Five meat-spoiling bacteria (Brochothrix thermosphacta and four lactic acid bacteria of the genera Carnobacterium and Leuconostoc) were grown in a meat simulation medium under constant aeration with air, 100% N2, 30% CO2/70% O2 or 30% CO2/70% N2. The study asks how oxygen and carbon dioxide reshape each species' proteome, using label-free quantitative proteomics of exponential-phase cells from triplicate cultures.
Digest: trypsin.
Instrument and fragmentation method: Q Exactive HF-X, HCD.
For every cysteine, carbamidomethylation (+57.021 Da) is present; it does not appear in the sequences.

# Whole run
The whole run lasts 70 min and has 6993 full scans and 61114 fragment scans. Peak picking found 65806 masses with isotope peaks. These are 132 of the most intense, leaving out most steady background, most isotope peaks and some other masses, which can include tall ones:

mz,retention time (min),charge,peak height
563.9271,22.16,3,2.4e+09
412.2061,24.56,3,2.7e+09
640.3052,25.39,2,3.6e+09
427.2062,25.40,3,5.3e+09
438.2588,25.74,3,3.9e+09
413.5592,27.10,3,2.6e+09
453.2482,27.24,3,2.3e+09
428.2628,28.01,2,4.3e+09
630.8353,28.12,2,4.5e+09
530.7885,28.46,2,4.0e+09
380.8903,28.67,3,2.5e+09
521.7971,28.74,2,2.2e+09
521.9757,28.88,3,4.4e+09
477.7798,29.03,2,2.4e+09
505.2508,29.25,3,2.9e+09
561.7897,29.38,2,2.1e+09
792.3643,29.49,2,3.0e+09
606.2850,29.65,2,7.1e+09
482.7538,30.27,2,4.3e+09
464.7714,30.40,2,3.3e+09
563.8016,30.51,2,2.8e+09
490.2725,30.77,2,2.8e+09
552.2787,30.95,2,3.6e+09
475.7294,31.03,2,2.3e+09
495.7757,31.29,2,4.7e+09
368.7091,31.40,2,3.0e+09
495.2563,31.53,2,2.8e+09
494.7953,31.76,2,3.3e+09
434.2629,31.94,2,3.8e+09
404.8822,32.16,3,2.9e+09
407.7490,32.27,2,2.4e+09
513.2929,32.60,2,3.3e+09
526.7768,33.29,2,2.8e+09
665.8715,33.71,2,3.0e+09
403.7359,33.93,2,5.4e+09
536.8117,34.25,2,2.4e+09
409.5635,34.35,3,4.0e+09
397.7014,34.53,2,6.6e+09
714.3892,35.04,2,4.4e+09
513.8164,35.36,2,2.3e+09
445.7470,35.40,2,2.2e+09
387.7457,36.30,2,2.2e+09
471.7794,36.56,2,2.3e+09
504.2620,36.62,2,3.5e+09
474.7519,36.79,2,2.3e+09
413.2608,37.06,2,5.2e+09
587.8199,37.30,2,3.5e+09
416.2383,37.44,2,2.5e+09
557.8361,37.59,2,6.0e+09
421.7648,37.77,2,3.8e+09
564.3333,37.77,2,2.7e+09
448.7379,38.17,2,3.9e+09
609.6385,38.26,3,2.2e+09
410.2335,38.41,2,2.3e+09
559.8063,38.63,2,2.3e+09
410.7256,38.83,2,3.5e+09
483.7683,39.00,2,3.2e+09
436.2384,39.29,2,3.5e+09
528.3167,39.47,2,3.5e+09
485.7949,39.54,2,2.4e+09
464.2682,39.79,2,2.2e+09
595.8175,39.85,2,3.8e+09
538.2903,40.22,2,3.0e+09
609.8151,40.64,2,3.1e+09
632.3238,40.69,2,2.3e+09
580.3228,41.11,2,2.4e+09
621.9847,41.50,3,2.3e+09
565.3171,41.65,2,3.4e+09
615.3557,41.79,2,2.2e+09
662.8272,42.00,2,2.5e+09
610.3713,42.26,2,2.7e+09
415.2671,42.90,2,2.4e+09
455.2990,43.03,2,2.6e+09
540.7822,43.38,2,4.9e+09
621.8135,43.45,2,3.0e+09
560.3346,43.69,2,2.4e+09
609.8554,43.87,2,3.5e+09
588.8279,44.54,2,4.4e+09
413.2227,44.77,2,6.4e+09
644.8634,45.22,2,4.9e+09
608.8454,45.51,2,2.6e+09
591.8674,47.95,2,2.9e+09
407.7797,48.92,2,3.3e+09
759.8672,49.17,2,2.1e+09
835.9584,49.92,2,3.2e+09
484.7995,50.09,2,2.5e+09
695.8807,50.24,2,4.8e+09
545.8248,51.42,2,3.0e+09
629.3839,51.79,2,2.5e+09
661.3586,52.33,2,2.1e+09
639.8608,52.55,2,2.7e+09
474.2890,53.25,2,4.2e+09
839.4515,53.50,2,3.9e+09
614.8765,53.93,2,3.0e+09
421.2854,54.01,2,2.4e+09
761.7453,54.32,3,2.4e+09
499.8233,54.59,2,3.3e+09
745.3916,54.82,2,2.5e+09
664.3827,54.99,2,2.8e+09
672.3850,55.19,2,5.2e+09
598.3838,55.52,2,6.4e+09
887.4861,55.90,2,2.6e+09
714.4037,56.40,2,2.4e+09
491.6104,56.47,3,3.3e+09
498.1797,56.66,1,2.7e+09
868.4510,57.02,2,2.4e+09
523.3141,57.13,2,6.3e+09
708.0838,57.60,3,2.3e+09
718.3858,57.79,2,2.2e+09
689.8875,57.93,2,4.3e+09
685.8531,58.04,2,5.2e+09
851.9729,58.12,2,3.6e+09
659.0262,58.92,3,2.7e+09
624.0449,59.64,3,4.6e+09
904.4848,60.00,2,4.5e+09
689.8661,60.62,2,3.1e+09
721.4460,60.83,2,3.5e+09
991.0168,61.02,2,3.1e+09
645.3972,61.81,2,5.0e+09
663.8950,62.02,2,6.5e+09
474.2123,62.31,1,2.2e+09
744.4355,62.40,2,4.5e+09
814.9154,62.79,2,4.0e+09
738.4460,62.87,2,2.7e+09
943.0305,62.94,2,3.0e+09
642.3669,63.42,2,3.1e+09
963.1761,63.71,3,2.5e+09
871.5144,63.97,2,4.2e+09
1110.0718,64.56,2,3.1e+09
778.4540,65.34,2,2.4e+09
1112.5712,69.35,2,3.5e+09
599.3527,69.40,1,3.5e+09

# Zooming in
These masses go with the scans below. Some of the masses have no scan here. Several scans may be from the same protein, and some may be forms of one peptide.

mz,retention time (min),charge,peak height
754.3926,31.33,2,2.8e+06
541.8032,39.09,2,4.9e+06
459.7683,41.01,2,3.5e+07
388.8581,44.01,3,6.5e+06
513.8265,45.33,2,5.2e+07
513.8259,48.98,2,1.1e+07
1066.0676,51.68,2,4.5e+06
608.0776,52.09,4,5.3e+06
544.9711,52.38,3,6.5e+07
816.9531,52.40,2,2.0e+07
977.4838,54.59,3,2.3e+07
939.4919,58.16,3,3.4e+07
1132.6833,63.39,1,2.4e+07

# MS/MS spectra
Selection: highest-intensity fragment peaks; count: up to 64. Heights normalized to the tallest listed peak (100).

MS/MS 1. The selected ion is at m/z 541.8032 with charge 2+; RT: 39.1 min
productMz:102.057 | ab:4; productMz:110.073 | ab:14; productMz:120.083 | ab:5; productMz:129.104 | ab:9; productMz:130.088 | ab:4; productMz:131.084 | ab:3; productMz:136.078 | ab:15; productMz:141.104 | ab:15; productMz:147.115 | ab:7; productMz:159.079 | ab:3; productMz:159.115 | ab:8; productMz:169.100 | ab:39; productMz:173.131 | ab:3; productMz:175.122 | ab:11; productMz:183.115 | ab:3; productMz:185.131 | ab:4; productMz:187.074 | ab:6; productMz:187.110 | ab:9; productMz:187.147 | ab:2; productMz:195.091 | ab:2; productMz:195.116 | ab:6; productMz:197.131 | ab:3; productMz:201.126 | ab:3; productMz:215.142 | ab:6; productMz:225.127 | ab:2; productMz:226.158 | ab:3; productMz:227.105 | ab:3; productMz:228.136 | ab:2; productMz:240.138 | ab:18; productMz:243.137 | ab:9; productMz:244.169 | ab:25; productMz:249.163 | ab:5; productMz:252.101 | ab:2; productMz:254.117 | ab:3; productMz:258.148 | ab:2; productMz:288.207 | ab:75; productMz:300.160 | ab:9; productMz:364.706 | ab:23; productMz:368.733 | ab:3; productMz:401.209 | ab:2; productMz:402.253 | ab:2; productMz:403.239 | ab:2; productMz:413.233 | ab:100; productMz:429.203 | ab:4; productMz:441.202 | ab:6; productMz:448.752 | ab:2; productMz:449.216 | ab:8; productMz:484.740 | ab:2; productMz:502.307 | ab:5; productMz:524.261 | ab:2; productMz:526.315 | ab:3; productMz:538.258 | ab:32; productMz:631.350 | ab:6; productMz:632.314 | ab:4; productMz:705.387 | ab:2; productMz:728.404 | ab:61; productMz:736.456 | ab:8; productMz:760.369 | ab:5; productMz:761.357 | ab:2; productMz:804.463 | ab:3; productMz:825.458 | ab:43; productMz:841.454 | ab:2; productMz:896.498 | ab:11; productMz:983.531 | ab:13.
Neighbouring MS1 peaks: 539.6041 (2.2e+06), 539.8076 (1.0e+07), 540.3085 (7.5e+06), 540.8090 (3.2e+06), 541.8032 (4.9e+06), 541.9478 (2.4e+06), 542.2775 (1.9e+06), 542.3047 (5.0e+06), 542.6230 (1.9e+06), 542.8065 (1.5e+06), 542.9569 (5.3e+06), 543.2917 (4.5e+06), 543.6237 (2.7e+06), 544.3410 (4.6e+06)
Possible peptides:
1. VSAPPEVDIR, very high
Source protein: Redox-sensing transcriptional repressor Rex (rex, A0A5F0N036)
Ions assigned: 175.122 y1 +R; 288.207 y2 +I; 403.239 y3 +D; 502.307 y4 +V; 631.350 y5 +E; 728.404 y6 +P; 364.706 y6^2; 825.458 y7 +P; 413.233 y7^2; 896.498 y8 +A; 448.752 y8^2; 983.531 y9 +S; 187.110 b2 +VS; 258.148 b3 +A; 169.100 b2-H2O; 240.138 b3-H2O; 159.115 a2; 131.084 int. SA-CO; 159.079 int. SA; 195.116 int. PP; 227.105 int. PE; 441.202 int. PEVD; 538.258 int. PPEVD; 102.057 imm. E

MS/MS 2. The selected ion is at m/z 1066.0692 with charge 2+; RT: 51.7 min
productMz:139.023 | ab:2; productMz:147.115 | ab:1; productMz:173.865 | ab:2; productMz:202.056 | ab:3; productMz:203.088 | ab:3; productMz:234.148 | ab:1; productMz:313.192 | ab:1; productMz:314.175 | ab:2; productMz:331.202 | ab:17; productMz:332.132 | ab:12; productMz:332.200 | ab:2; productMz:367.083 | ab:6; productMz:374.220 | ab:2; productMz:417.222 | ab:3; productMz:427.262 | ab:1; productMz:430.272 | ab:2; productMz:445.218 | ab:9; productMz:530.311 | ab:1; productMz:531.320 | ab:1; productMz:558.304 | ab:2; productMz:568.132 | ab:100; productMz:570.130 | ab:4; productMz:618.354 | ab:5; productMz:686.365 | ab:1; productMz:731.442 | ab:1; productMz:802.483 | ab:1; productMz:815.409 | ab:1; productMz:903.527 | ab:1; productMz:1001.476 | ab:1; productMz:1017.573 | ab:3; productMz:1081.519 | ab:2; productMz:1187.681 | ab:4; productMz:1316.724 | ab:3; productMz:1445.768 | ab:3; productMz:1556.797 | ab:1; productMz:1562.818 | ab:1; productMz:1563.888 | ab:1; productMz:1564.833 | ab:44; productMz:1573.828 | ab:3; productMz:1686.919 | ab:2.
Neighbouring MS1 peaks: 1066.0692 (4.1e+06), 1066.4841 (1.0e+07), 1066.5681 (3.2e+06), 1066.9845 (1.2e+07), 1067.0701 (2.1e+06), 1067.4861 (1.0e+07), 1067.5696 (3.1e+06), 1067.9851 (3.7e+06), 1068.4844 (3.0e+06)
Possible peptides:
1. MAEIIQEEGINTAISTVPSK, very high
Source protein: Redox-sensing transcriptional repressor Rex (rex, A0A5F0N036)
Ions assigned: 147.115 y1 +K; 234.148 y2 +S; 331.202 y3 +P; 430.272 y4 +V; 531.320 y5 +T; 618.354 y6 +S; 731.442 y7 +I; 802.483 y8 +A; 903.527 y9 +T; 1017.573 y10 +N; 1187.681 y12 +GI; 1316.724 y13 +E; 1445.768 y14 +E; 1573.828 y15 +Q; 1686.919 y16 +I; 203.088 b2 +MA; 332.132 b3 +E; 445.218 b4 +I; 558.304 b5 +I; 686.365 b6 +Q; 815.409 b7 +E; 1001.476 b9 +EG; 313.192 y3-H2O; 314.175 y3-NH3; 1556.797 y15-NH3; 417.222 a4; 530.311 a5; 427.262 int. AEII

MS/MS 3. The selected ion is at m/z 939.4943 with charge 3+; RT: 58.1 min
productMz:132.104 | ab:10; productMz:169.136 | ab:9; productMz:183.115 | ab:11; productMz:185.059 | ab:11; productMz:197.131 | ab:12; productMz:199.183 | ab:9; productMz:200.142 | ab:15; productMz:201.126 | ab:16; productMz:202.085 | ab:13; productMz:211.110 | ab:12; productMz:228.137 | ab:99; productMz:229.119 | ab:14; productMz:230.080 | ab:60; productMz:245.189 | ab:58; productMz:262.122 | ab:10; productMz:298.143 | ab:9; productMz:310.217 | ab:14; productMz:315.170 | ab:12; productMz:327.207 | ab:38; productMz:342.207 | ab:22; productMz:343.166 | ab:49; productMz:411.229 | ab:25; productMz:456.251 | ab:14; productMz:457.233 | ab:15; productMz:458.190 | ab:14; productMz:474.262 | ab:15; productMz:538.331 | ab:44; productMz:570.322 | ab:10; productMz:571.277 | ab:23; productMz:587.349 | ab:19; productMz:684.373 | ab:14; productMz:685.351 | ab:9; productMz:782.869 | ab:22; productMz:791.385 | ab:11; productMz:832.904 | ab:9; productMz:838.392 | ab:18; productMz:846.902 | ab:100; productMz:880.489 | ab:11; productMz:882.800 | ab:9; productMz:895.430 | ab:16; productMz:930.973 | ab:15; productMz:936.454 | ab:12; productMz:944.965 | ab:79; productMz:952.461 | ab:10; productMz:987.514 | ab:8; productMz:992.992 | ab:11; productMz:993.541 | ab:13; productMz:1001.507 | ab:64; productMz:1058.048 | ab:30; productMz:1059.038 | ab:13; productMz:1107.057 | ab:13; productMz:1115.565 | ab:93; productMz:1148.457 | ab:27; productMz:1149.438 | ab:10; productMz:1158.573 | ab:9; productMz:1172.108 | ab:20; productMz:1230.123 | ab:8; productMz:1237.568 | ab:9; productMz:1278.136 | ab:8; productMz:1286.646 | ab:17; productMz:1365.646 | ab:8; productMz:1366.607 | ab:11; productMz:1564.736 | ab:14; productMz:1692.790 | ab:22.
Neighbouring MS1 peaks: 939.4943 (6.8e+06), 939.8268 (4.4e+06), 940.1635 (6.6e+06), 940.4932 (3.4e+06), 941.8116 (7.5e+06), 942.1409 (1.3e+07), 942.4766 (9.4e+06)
Possible peptides:
1. LNVYGGTEHEHQAQQPVLLDINN[+0.9840]LI, moderate
2. LNVYGGTEHEHQAQQPVLLDIN[+0.9840]NLI, very low
Too few site-determining ions to place the modification firmly.
Source protein: Large ribosomal subunit protein uL13 (rplM, A0A2R7ZU51)
Ions assigned for the leading candidate: 132.104 y1 +I; 245.189 y2 +L; 474.262 y4 +NN[+0.9840]; 587.349 y5 +I; 228.137 b2 +LN; 327.207 b3 +V; 1237.568 b11; 1365.646 b12 +Q; 1564.736 b14 +AQ; 782.869 b14^2; 1692.790 b15 +Q; 846.902 b15^2; 895.430 b16^2 +P; 944.965 b17^2 +V; 1001.507 b18^2 +L; 1058.048 b19^2 +L; 1115.565 b20^2 +D; 1172.108 b21^2 +I; 1286.646 b23^2 +NN[+0.9840]; 342.207 y3-H2O; 456.251 y4-H2O; 457.233 y4-NH3; 570.322 y5-NH3; 684.373 y6-H2O; 685.351 y6-NH3; 211.110 b2-NH3; 838.392 b15-NH3^2; 936.454 b17-NH3^2; 992.992 b18-NH3^2; 1107.057 b20-NH3^2; 1278.136 b23-NH3^2; 200.142 a2; 169.136 int. PV-CO; 197.131 int. PV; 201.126 int. LD-CO; 202.085 int. NN[+0.9840]-CO; 229.119 int. LD; 230.080 int. NN[+0.9840]; 310.217 int. PVL; 343.166 int. DIN; 538.331 int. PVLLD

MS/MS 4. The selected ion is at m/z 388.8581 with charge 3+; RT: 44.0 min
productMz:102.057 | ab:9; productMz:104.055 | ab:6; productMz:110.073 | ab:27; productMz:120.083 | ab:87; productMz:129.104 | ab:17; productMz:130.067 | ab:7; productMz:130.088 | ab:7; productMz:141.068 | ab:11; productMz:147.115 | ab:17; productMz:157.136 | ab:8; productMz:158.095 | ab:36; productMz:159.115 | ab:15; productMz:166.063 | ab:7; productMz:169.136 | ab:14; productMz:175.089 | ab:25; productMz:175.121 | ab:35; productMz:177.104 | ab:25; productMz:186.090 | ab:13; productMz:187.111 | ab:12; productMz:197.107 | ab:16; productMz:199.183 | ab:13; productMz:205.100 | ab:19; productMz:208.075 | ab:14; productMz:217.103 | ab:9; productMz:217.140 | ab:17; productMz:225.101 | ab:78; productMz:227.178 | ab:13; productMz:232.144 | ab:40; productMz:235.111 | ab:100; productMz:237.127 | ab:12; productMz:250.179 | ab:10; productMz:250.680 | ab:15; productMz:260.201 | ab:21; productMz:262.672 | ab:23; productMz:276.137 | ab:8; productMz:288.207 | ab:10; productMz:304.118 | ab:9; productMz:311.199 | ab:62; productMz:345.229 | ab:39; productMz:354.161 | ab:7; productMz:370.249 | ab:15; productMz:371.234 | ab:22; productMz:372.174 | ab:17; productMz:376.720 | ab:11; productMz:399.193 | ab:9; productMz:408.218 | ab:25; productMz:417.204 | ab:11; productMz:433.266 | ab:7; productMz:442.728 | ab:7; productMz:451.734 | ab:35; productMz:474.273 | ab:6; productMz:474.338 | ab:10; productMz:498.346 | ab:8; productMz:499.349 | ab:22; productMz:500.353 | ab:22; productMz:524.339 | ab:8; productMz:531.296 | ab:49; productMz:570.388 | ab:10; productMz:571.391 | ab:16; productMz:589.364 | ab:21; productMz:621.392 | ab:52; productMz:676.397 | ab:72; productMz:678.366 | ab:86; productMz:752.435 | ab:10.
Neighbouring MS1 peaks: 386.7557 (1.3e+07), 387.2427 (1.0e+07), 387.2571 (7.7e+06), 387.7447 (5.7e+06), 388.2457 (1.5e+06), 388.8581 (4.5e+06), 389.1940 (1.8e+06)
Possible peptides:
1. DFSHFGELGR, very high
Source protein: Redox-sensing transcriptional repressor Rex (rex, A0A5F0N036)
Ions assigned: 175.121 y1 +R; 232.144 y2 +G; 345.229 y3 +L; 474.273 y4 +E; 531.296 y5 +G; 678.366 y6 +F; 408.218 y7^2 +H; 451.734 y8^2 +S; 158.095 y1-NH3; 442.728 y8-H2O^2; 235.111 a2; 354.161 int. FSH-H2O; 372.174 int. FSH; 102.057 imm. E; 110.073 imm. H; 120.083 imm. F

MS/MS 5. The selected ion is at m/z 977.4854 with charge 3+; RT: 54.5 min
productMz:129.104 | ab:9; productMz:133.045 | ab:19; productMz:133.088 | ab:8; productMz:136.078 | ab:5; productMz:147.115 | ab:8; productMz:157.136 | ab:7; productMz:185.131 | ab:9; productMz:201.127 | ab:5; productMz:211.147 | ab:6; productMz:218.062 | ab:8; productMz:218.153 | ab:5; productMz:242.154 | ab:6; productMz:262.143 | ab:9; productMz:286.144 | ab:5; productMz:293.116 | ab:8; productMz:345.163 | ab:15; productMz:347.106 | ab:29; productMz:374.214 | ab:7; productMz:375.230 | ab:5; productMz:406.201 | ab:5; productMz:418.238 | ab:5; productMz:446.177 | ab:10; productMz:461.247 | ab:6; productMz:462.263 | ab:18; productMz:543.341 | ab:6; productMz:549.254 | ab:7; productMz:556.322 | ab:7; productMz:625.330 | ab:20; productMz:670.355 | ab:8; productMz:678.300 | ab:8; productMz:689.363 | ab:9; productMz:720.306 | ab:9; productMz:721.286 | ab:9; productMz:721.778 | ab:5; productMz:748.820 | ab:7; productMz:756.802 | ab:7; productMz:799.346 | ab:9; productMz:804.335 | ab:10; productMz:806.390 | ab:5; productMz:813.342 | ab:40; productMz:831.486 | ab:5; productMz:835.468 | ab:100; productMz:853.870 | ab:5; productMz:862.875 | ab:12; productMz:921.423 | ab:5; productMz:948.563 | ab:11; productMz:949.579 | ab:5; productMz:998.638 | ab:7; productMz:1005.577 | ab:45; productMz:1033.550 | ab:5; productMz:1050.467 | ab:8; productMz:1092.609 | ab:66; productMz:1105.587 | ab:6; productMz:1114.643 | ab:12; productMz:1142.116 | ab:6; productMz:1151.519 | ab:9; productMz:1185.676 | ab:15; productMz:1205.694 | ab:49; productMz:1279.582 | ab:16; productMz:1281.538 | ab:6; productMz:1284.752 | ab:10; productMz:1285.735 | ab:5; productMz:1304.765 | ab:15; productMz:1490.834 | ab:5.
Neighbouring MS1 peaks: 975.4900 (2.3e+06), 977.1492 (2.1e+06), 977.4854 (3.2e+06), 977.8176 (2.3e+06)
Possible peptides:
1. IACGFEKDETQCGEVLSGIPIYSIDK with an M+1 precursor, very high
Source protein: Redox-sensing transcriptional repressor Rex (rex, A0A5F0N036)
Ions assigned: 147.115 y1 +K; 262.143 y2 +D; 375.230 y3 +I; 462.263 y4 +S; 625.330 y5 +Y; 835.468 y7 +PI; 418.238 y7^2; 1005.577 y9 +GI; 1092.609 y10 +S; 1205.694 y11 +L; 1304.765 y12 +V; 1490.834 y14 +GE; 185.131 b2 +IA; 345.163 b3 +C; 549.254 b5 +GF; 678.300 b6 +E; 806.390 b7 +K; 921.423 b8 +D; 1050.467 b9 +E; 1151.519 b10 +T; 1279.582 b11 +Q; 720.306 b12^2 +C; 748.820 b13^2 +G; 813.342 b14^2 +E; 862.875 b15^2 +V; 129.104 y1-H2O; 804.335 b14-H2O^2; 853.870 b15-H2O^2; 157.136 a2; 201.127 int. LS; 211.147 int. IP; 218.062 int. CG; 286.144 int. GEV; 347.106 int. CGE; 374.214 int. PIY; 446.177 int. CGEV; 461.247 int. PIYS; 689.363 int. PIYSID; 133.045 imm. C(cam); 136.078 imm. Y

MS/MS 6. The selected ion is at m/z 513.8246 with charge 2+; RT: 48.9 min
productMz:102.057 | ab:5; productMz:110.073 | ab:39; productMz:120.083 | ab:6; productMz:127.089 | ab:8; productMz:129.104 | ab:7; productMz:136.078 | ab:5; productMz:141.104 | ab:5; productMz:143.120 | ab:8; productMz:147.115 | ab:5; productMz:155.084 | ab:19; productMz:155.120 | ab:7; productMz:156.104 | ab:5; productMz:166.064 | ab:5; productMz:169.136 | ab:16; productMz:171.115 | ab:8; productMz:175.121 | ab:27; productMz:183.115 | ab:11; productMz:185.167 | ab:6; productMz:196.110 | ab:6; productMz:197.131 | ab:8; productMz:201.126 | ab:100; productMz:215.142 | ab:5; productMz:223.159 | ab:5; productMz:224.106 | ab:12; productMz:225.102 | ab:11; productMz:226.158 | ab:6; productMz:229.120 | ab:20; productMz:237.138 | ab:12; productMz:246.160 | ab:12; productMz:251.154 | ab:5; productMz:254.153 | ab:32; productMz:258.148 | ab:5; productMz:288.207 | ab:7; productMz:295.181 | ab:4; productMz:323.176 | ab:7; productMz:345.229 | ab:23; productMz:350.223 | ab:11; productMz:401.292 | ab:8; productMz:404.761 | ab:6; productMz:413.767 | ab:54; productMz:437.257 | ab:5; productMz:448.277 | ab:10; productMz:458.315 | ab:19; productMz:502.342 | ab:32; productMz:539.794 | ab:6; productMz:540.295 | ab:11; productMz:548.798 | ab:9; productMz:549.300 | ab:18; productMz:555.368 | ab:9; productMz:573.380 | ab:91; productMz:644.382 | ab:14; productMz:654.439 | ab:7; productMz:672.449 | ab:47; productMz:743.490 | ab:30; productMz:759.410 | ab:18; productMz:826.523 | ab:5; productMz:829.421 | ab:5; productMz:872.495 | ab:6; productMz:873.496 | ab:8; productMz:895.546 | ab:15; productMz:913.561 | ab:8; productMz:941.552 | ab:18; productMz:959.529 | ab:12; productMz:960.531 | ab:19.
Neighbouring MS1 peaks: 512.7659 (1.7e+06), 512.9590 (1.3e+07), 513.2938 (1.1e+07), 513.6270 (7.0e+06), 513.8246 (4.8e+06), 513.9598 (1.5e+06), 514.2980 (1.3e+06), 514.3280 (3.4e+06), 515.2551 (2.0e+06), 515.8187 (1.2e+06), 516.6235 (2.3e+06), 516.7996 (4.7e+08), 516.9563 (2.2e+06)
Possible peptides:
1. LST[-18.0106]AVATILR, high
Source protein: Large ribosomal subunit protein uL13 (rplM, A0A2R7ZU51)
Ions assigned: 175.121 y1 +R; 288.207 y2 +L; 401.292 y3 +I; 502.342 y4 +T; 573.380 y5 +A; 672.449 y6 +V; 743.490 y7 +A; 826.523 y8 +T[-18.0106]; 413.767 y8^2; 913.561 y9 +S; 201.126 b2 +LS; 555.368 y5-H2O; 654.439 y6-H2O; 404.761 y8-H2O^2; 895.546 y9-H2O; 448.277 y9-H2O^2; 183.115 b2-H2O; 127.089 int. T[-18.0106]A-CO; 143.120 int. AV-CO; 155.084 int. T[-18.0106]A; 171.115 int. AV; 197.131 int. TI-H2O; 215.142 int. TI; 254.153 int. T[-18.0106]AV

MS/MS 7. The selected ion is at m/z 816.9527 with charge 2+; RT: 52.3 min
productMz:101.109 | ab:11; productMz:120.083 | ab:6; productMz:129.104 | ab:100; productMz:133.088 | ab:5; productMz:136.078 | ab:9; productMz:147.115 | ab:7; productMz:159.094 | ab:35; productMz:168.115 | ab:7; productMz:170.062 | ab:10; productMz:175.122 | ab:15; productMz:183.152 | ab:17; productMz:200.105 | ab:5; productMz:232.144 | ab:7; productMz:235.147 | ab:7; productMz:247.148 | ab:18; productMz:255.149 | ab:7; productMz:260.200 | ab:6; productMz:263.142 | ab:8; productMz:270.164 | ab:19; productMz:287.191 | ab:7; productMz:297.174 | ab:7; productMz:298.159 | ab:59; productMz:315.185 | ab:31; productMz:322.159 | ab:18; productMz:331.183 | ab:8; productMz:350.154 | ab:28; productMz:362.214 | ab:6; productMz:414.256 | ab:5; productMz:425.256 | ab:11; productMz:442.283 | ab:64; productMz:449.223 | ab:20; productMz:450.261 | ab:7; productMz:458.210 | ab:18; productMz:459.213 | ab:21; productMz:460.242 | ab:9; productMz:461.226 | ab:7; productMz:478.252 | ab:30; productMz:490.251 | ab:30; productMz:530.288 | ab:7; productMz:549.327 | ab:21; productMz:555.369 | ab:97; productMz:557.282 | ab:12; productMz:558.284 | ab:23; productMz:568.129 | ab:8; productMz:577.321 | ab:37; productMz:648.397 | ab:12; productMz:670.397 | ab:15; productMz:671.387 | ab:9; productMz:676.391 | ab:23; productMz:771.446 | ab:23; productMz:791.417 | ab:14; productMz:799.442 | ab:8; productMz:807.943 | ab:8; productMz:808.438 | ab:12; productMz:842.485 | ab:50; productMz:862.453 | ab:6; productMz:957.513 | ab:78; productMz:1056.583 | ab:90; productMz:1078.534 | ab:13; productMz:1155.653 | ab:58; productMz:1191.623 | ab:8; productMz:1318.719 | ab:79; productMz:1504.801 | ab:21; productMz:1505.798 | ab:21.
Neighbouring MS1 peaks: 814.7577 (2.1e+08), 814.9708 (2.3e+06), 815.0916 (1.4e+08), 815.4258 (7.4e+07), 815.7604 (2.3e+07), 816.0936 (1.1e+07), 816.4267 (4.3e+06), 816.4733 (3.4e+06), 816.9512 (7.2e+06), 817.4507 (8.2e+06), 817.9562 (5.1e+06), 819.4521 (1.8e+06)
Possible peptides:
1. KWYVVDATDIPLGR, very high
Source protein: Large ribosomal subunit protein uL13 (rplM, A0A2R7ZU51)
Ions assigned: 175.122 y1 +R; 232.144 y2 +G; 442.283 y4 +PL; 555.369 y5 +I; 670.397 y6 +D; 771.446 y7 +T; 842.485 y8 +A; 957.513 y9 +D; 1056.583 y10 +V; 1155.653 y11 +V; 1318.719 y12 +Y; 1504.801 y13 +W; 315.185 b2 +KW; 478.252 b3 +Y; 577.321 b4 +V; 676.391 b5 +V; 791.417 b6 +D; 862.453 b7 +A; 1078.534 b9 +TD; 1191.623 b10 +I; 425.256 y4-NH3; 297.174 b2-H2O; 298.159 b2-NH3; 460.242 b3-H2O; 461.226 b3-NH3; 101.109 a1; 287.191 a2; 450.261 a3; 549.327 a4; 648.397 a5; 807.943 parent-H2O^2; 808.438 parent-NH3^2; 235.147 int. YV-CO; 263.142 int. YV; 322.159 int. WY-CO; 350.154 int. WY; 362.214 int. YVV; 449.223 int. WYV; 136.078 imm. Y; 159.094 imm. W; 1505.798 y13 iso1

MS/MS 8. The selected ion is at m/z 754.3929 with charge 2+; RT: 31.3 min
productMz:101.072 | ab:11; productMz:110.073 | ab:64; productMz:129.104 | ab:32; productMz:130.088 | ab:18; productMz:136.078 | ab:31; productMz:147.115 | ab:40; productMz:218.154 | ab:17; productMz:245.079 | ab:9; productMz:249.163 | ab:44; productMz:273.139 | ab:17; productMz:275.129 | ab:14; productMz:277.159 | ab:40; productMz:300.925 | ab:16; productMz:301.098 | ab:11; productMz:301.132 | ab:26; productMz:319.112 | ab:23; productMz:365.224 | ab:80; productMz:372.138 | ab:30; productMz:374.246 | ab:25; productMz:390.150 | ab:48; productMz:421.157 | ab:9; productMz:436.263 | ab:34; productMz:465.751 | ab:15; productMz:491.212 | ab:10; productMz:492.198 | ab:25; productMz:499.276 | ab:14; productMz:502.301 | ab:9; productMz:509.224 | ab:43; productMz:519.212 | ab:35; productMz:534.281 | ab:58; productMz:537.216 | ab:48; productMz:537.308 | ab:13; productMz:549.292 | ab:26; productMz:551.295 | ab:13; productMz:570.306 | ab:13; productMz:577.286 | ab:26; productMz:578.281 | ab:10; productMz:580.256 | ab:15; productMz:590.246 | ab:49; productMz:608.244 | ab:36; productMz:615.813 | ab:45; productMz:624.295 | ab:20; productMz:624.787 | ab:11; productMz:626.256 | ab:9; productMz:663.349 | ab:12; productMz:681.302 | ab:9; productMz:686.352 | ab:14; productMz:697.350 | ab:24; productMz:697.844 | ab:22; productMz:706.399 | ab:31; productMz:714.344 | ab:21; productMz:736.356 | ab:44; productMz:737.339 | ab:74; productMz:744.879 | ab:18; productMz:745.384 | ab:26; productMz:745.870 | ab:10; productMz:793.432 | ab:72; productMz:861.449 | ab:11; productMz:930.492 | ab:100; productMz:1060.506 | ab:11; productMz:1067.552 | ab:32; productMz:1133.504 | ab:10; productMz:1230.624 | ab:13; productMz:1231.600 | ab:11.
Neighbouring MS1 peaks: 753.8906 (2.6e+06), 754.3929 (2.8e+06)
Possible peptides:
1. IYYHHSGFQGGLK with an M+1 precursor, very high
Source protein: Large ribosomal subunit protein uL13 (rplM, A0A2R7ZU51)
Ions assigned: 147.115 y1 +K; 374.246 y4 +GGL; 502.301 y5 +Q; 706.399 y7 +GF; 793.432 y8 +S; 930.492 y9 +H; 465.751 y9^2; 1067.552 y10 +H; 534.281 y10^2; 1230.624 y11 +Y; 615.813 y11^2; 697.350 y12^2 +Y; 277.159 b2 +IY; 577.286 b4 +YH; 714.344 b5 +H; 624.295 b11^2; 129.104 y1-H2O; 130.088 y1-NH3; 249.163 a2; 549.292 a4; 686.352 a5; 744.879 parent-H2O^2; 273.139 int. YH-CO; 275.129 int. HH; 301.132 int. YH; 101.072 imm. Q; 110.073 imm. H; 136.078 imm. Y; 745.384 parent-H2O^2 iso1

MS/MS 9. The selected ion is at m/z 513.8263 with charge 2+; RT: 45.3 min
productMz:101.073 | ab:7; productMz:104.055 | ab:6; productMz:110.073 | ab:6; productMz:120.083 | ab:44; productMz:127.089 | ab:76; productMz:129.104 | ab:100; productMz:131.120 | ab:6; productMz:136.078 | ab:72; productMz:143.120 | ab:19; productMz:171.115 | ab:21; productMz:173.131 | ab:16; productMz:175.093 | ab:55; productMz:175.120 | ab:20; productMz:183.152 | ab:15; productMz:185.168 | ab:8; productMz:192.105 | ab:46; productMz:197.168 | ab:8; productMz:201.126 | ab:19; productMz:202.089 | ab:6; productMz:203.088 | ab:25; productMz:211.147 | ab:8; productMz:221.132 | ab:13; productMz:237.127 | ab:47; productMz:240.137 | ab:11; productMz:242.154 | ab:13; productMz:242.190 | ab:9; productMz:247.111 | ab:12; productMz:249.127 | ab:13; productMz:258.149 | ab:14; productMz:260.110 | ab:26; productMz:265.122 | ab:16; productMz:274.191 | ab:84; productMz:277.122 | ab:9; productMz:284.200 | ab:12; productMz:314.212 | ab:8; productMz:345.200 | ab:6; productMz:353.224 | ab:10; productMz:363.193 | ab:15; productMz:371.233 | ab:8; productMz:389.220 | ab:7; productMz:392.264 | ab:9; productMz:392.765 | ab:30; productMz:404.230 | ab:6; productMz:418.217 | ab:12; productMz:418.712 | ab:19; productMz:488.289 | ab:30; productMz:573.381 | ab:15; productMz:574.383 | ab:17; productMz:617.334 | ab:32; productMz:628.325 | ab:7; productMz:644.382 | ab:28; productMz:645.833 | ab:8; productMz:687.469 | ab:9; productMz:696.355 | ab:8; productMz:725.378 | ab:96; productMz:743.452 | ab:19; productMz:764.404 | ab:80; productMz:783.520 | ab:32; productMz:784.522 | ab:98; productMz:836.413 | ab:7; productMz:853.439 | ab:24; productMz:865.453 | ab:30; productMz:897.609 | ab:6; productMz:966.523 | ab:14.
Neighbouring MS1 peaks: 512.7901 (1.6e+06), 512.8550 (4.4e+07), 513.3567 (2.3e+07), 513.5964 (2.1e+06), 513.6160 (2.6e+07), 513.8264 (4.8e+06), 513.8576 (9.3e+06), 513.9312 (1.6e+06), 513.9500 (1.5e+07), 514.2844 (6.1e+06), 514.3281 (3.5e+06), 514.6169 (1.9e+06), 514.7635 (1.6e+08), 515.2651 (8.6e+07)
Possible peptides:
1. VAIVGVGNLGK, high
Source protein: Redox-sensing transcriptional repressor Rex (rex, A0A5F0N036)
Ions assigned: 488.289 y5; 644.382 y7 +GV; 743.452 y8 +V; 171.115 b2 +VA; 284.200 b3 +I; 129.104 y1-H2O; 143.120 a2
Probable co-eluting peptide: YTFEVDVR (2+, m/z 514.76): 175.120 y1; 265.122 b2; 274.191 y2; 389.220 y3; 617.334 y5; 764.404 y6; 865.453 y7

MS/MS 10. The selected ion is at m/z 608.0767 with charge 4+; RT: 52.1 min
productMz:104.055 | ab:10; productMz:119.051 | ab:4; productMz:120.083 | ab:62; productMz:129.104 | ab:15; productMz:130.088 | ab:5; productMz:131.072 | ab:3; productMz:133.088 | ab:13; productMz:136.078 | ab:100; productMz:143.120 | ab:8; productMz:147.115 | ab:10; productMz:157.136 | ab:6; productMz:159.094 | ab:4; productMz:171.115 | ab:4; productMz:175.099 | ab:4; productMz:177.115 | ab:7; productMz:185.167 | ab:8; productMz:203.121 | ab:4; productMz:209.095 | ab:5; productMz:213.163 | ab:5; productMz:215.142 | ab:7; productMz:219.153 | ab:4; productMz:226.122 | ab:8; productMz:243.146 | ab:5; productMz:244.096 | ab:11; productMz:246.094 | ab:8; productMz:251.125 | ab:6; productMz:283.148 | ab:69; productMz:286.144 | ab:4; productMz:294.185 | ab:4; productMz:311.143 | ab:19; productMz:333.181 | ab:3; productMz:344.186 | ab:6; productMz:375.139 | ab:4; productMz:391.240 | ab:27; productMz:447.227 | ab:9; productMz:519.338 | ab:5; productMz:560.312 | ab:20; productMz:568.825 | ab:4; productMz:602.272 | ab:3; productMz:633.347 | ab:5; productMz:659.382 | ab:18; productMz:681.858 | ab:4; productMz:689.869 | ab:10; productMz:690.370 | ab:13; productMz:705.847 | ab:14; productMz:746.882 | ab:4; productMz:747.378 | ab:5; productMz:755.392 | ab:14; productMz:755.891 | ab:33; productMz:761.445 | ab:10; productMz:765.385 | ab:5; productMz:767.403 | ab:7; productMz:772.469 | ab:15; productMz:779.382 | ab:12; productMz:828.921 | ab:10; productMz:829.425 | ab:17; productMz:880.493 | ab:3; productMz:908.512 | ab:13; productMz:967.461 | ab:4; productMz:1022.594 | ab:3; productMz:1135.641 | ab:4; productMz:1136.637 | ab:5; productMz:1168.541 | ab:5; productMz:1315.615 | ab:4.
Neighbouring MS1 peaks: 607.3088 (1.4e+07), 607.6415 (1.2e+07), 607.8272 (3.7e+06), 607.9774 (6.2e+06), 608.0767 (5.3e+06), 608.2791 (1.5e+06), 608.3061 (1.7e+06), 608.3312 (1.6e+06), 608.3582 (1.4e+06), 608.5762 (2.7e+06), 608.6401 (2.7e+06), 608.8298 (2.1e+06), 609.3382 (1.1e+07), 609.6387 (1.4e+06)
Possible peptides:
1. NKPTFTPHVDTGDFVIVINADK with an M+1 precursor, high
Source protein: Large ribosomal subunit protein uL13 (rplM, A0A2R7ZU51)
Ions assigned: 147.115 y1 +K; 333.181 y3 +AD; 447.227 y4 +N; 560.312 y5 +I; 659.382 y6 +V; 772.469 y7 +I; 243.146 b2 +NK; 705.847 b13^2; 779.382 b14^2 +F; 828.921 b15^2 +V; 129.104 y1-H2O; 130.088 y1-NH3; 226.122 b2-NH3; 120.083 imm. F; 829.425 b15^2 iso1

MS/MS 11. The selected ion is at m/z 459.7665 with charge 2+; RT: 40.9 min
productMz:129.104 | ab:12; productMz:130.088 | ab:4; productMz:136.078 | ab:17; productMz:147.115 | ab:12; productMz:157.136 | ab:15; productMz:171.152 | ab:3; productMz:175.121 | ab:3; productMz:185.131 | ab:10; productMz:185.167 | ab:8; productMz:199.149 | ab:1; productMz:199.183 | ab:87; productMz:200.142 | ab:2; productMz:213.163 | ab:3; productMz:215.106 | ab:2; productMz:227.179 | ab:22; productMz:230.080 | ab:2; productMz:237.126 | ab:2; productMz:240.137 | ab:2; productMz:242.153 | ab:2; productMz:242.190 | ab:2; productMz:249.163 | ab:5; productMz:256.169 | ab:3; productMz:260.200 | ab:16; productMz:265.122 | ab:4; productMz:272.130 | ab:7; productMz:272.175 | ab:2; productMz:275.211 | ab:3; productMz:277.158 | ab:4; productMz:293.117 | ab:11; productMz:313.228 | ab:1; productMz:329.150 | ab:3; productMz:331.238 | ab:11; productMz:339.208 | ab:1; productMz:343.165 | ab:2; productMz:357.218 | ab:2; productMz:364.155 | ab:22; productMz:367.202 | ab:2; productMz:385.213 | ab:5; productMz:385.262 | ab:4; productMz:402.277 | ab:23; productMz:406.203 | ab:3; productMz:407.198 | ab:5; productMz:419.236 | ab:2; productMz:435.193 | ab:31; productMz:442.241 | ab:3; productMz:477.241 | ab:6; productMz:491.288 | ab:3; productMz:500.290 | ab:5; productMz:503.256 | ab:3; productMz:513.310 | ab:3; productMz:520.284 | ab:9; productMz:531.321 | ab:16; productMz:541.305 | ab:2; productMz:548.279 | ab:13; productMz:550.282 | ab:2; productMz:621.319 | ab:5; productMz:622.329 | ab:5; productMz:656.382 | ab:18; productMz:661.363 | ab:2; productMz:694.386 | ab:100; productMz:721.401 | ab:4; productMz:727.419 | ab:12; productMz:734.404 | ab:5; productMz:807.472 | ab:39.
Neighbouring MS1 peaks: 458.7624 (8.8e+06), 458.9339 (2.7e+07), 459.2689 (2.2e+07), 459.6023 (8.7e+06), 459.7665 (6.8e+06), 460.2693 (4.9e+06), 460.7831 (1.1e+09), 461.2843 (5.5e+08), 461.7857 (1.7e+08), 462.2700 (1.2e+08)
Possible peptides:
1. ALLANNFR, low
Source protein: Redox-sensing transcriptional repressor Rex (rex, A0A5F0N036), if the peptide is right
Ions assigned: 175.121 y1 +R; 550.282 y4 +NNF; 621.319 y5 +A; 734.404 y6 +L; 185.131 b2 +AL; 157.136 a2
Probable co-eluting peptide: IVVDNIVMSEKK (3+, m/z 458.93): 147.115 y1; 213.163 b2; 275.211 y2; 491.288 y4; 541.305 b5; 622.329 y5; 721.401 y6

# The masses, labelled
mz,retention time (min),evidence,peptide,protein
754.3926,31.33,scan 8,IYYHHSGFQGGLK with an M+1 precursor,rplM
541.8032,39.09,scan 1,VSAPPEVDIR,rex
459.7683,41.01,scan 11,ALLANNFR (only a guess),"rex, if the peptide is right"
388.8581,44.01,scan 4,DFSHFGELGR,rex
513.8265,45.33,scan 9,VAIVGVGNLGK,rex
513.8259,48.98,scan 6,LST[-18.0106]AVATILR,rplM
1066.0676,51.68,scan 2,MAEIIQEEGINTAISTVPSK,rex
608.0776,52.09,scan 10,NKPTFTPHVDTGDFVIVINADK with an M+1 precursor,rplM
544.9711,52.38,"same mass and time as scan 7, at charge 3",KWYVVDATDIPLGR,rplM
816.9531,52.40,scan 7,KWYVVDATDIPLGR,rplM
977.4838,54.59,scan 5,IACGFEKDETQCGEVLSGIPIYSIDK with an M+1 precursor,rex
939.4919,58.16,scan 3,LNVYGGTEHEHQAQQPVLLDINN[+0.9840]LI (site uncertain),rplM
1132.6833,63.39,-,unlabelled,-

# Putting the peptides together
- Scans 1, 2, 4, 5 and 9: 5 peptides of Redox-sensing transcriptional repressor Rex (rex, A0A5F0N036). These scans cover residues 46-55, 81-91, 106-151 and 176-185 of its 209 residues. Scan 11 may belong here too.
- Scans 3, 6, 7, 8 and 10: 5 peptides of Large ribosomal subunit protein uL13 (rplM, A0A2R7ZU51). These scans cover residues 15-38, 41-62, 74-86 and 123-147 of its 147 residues.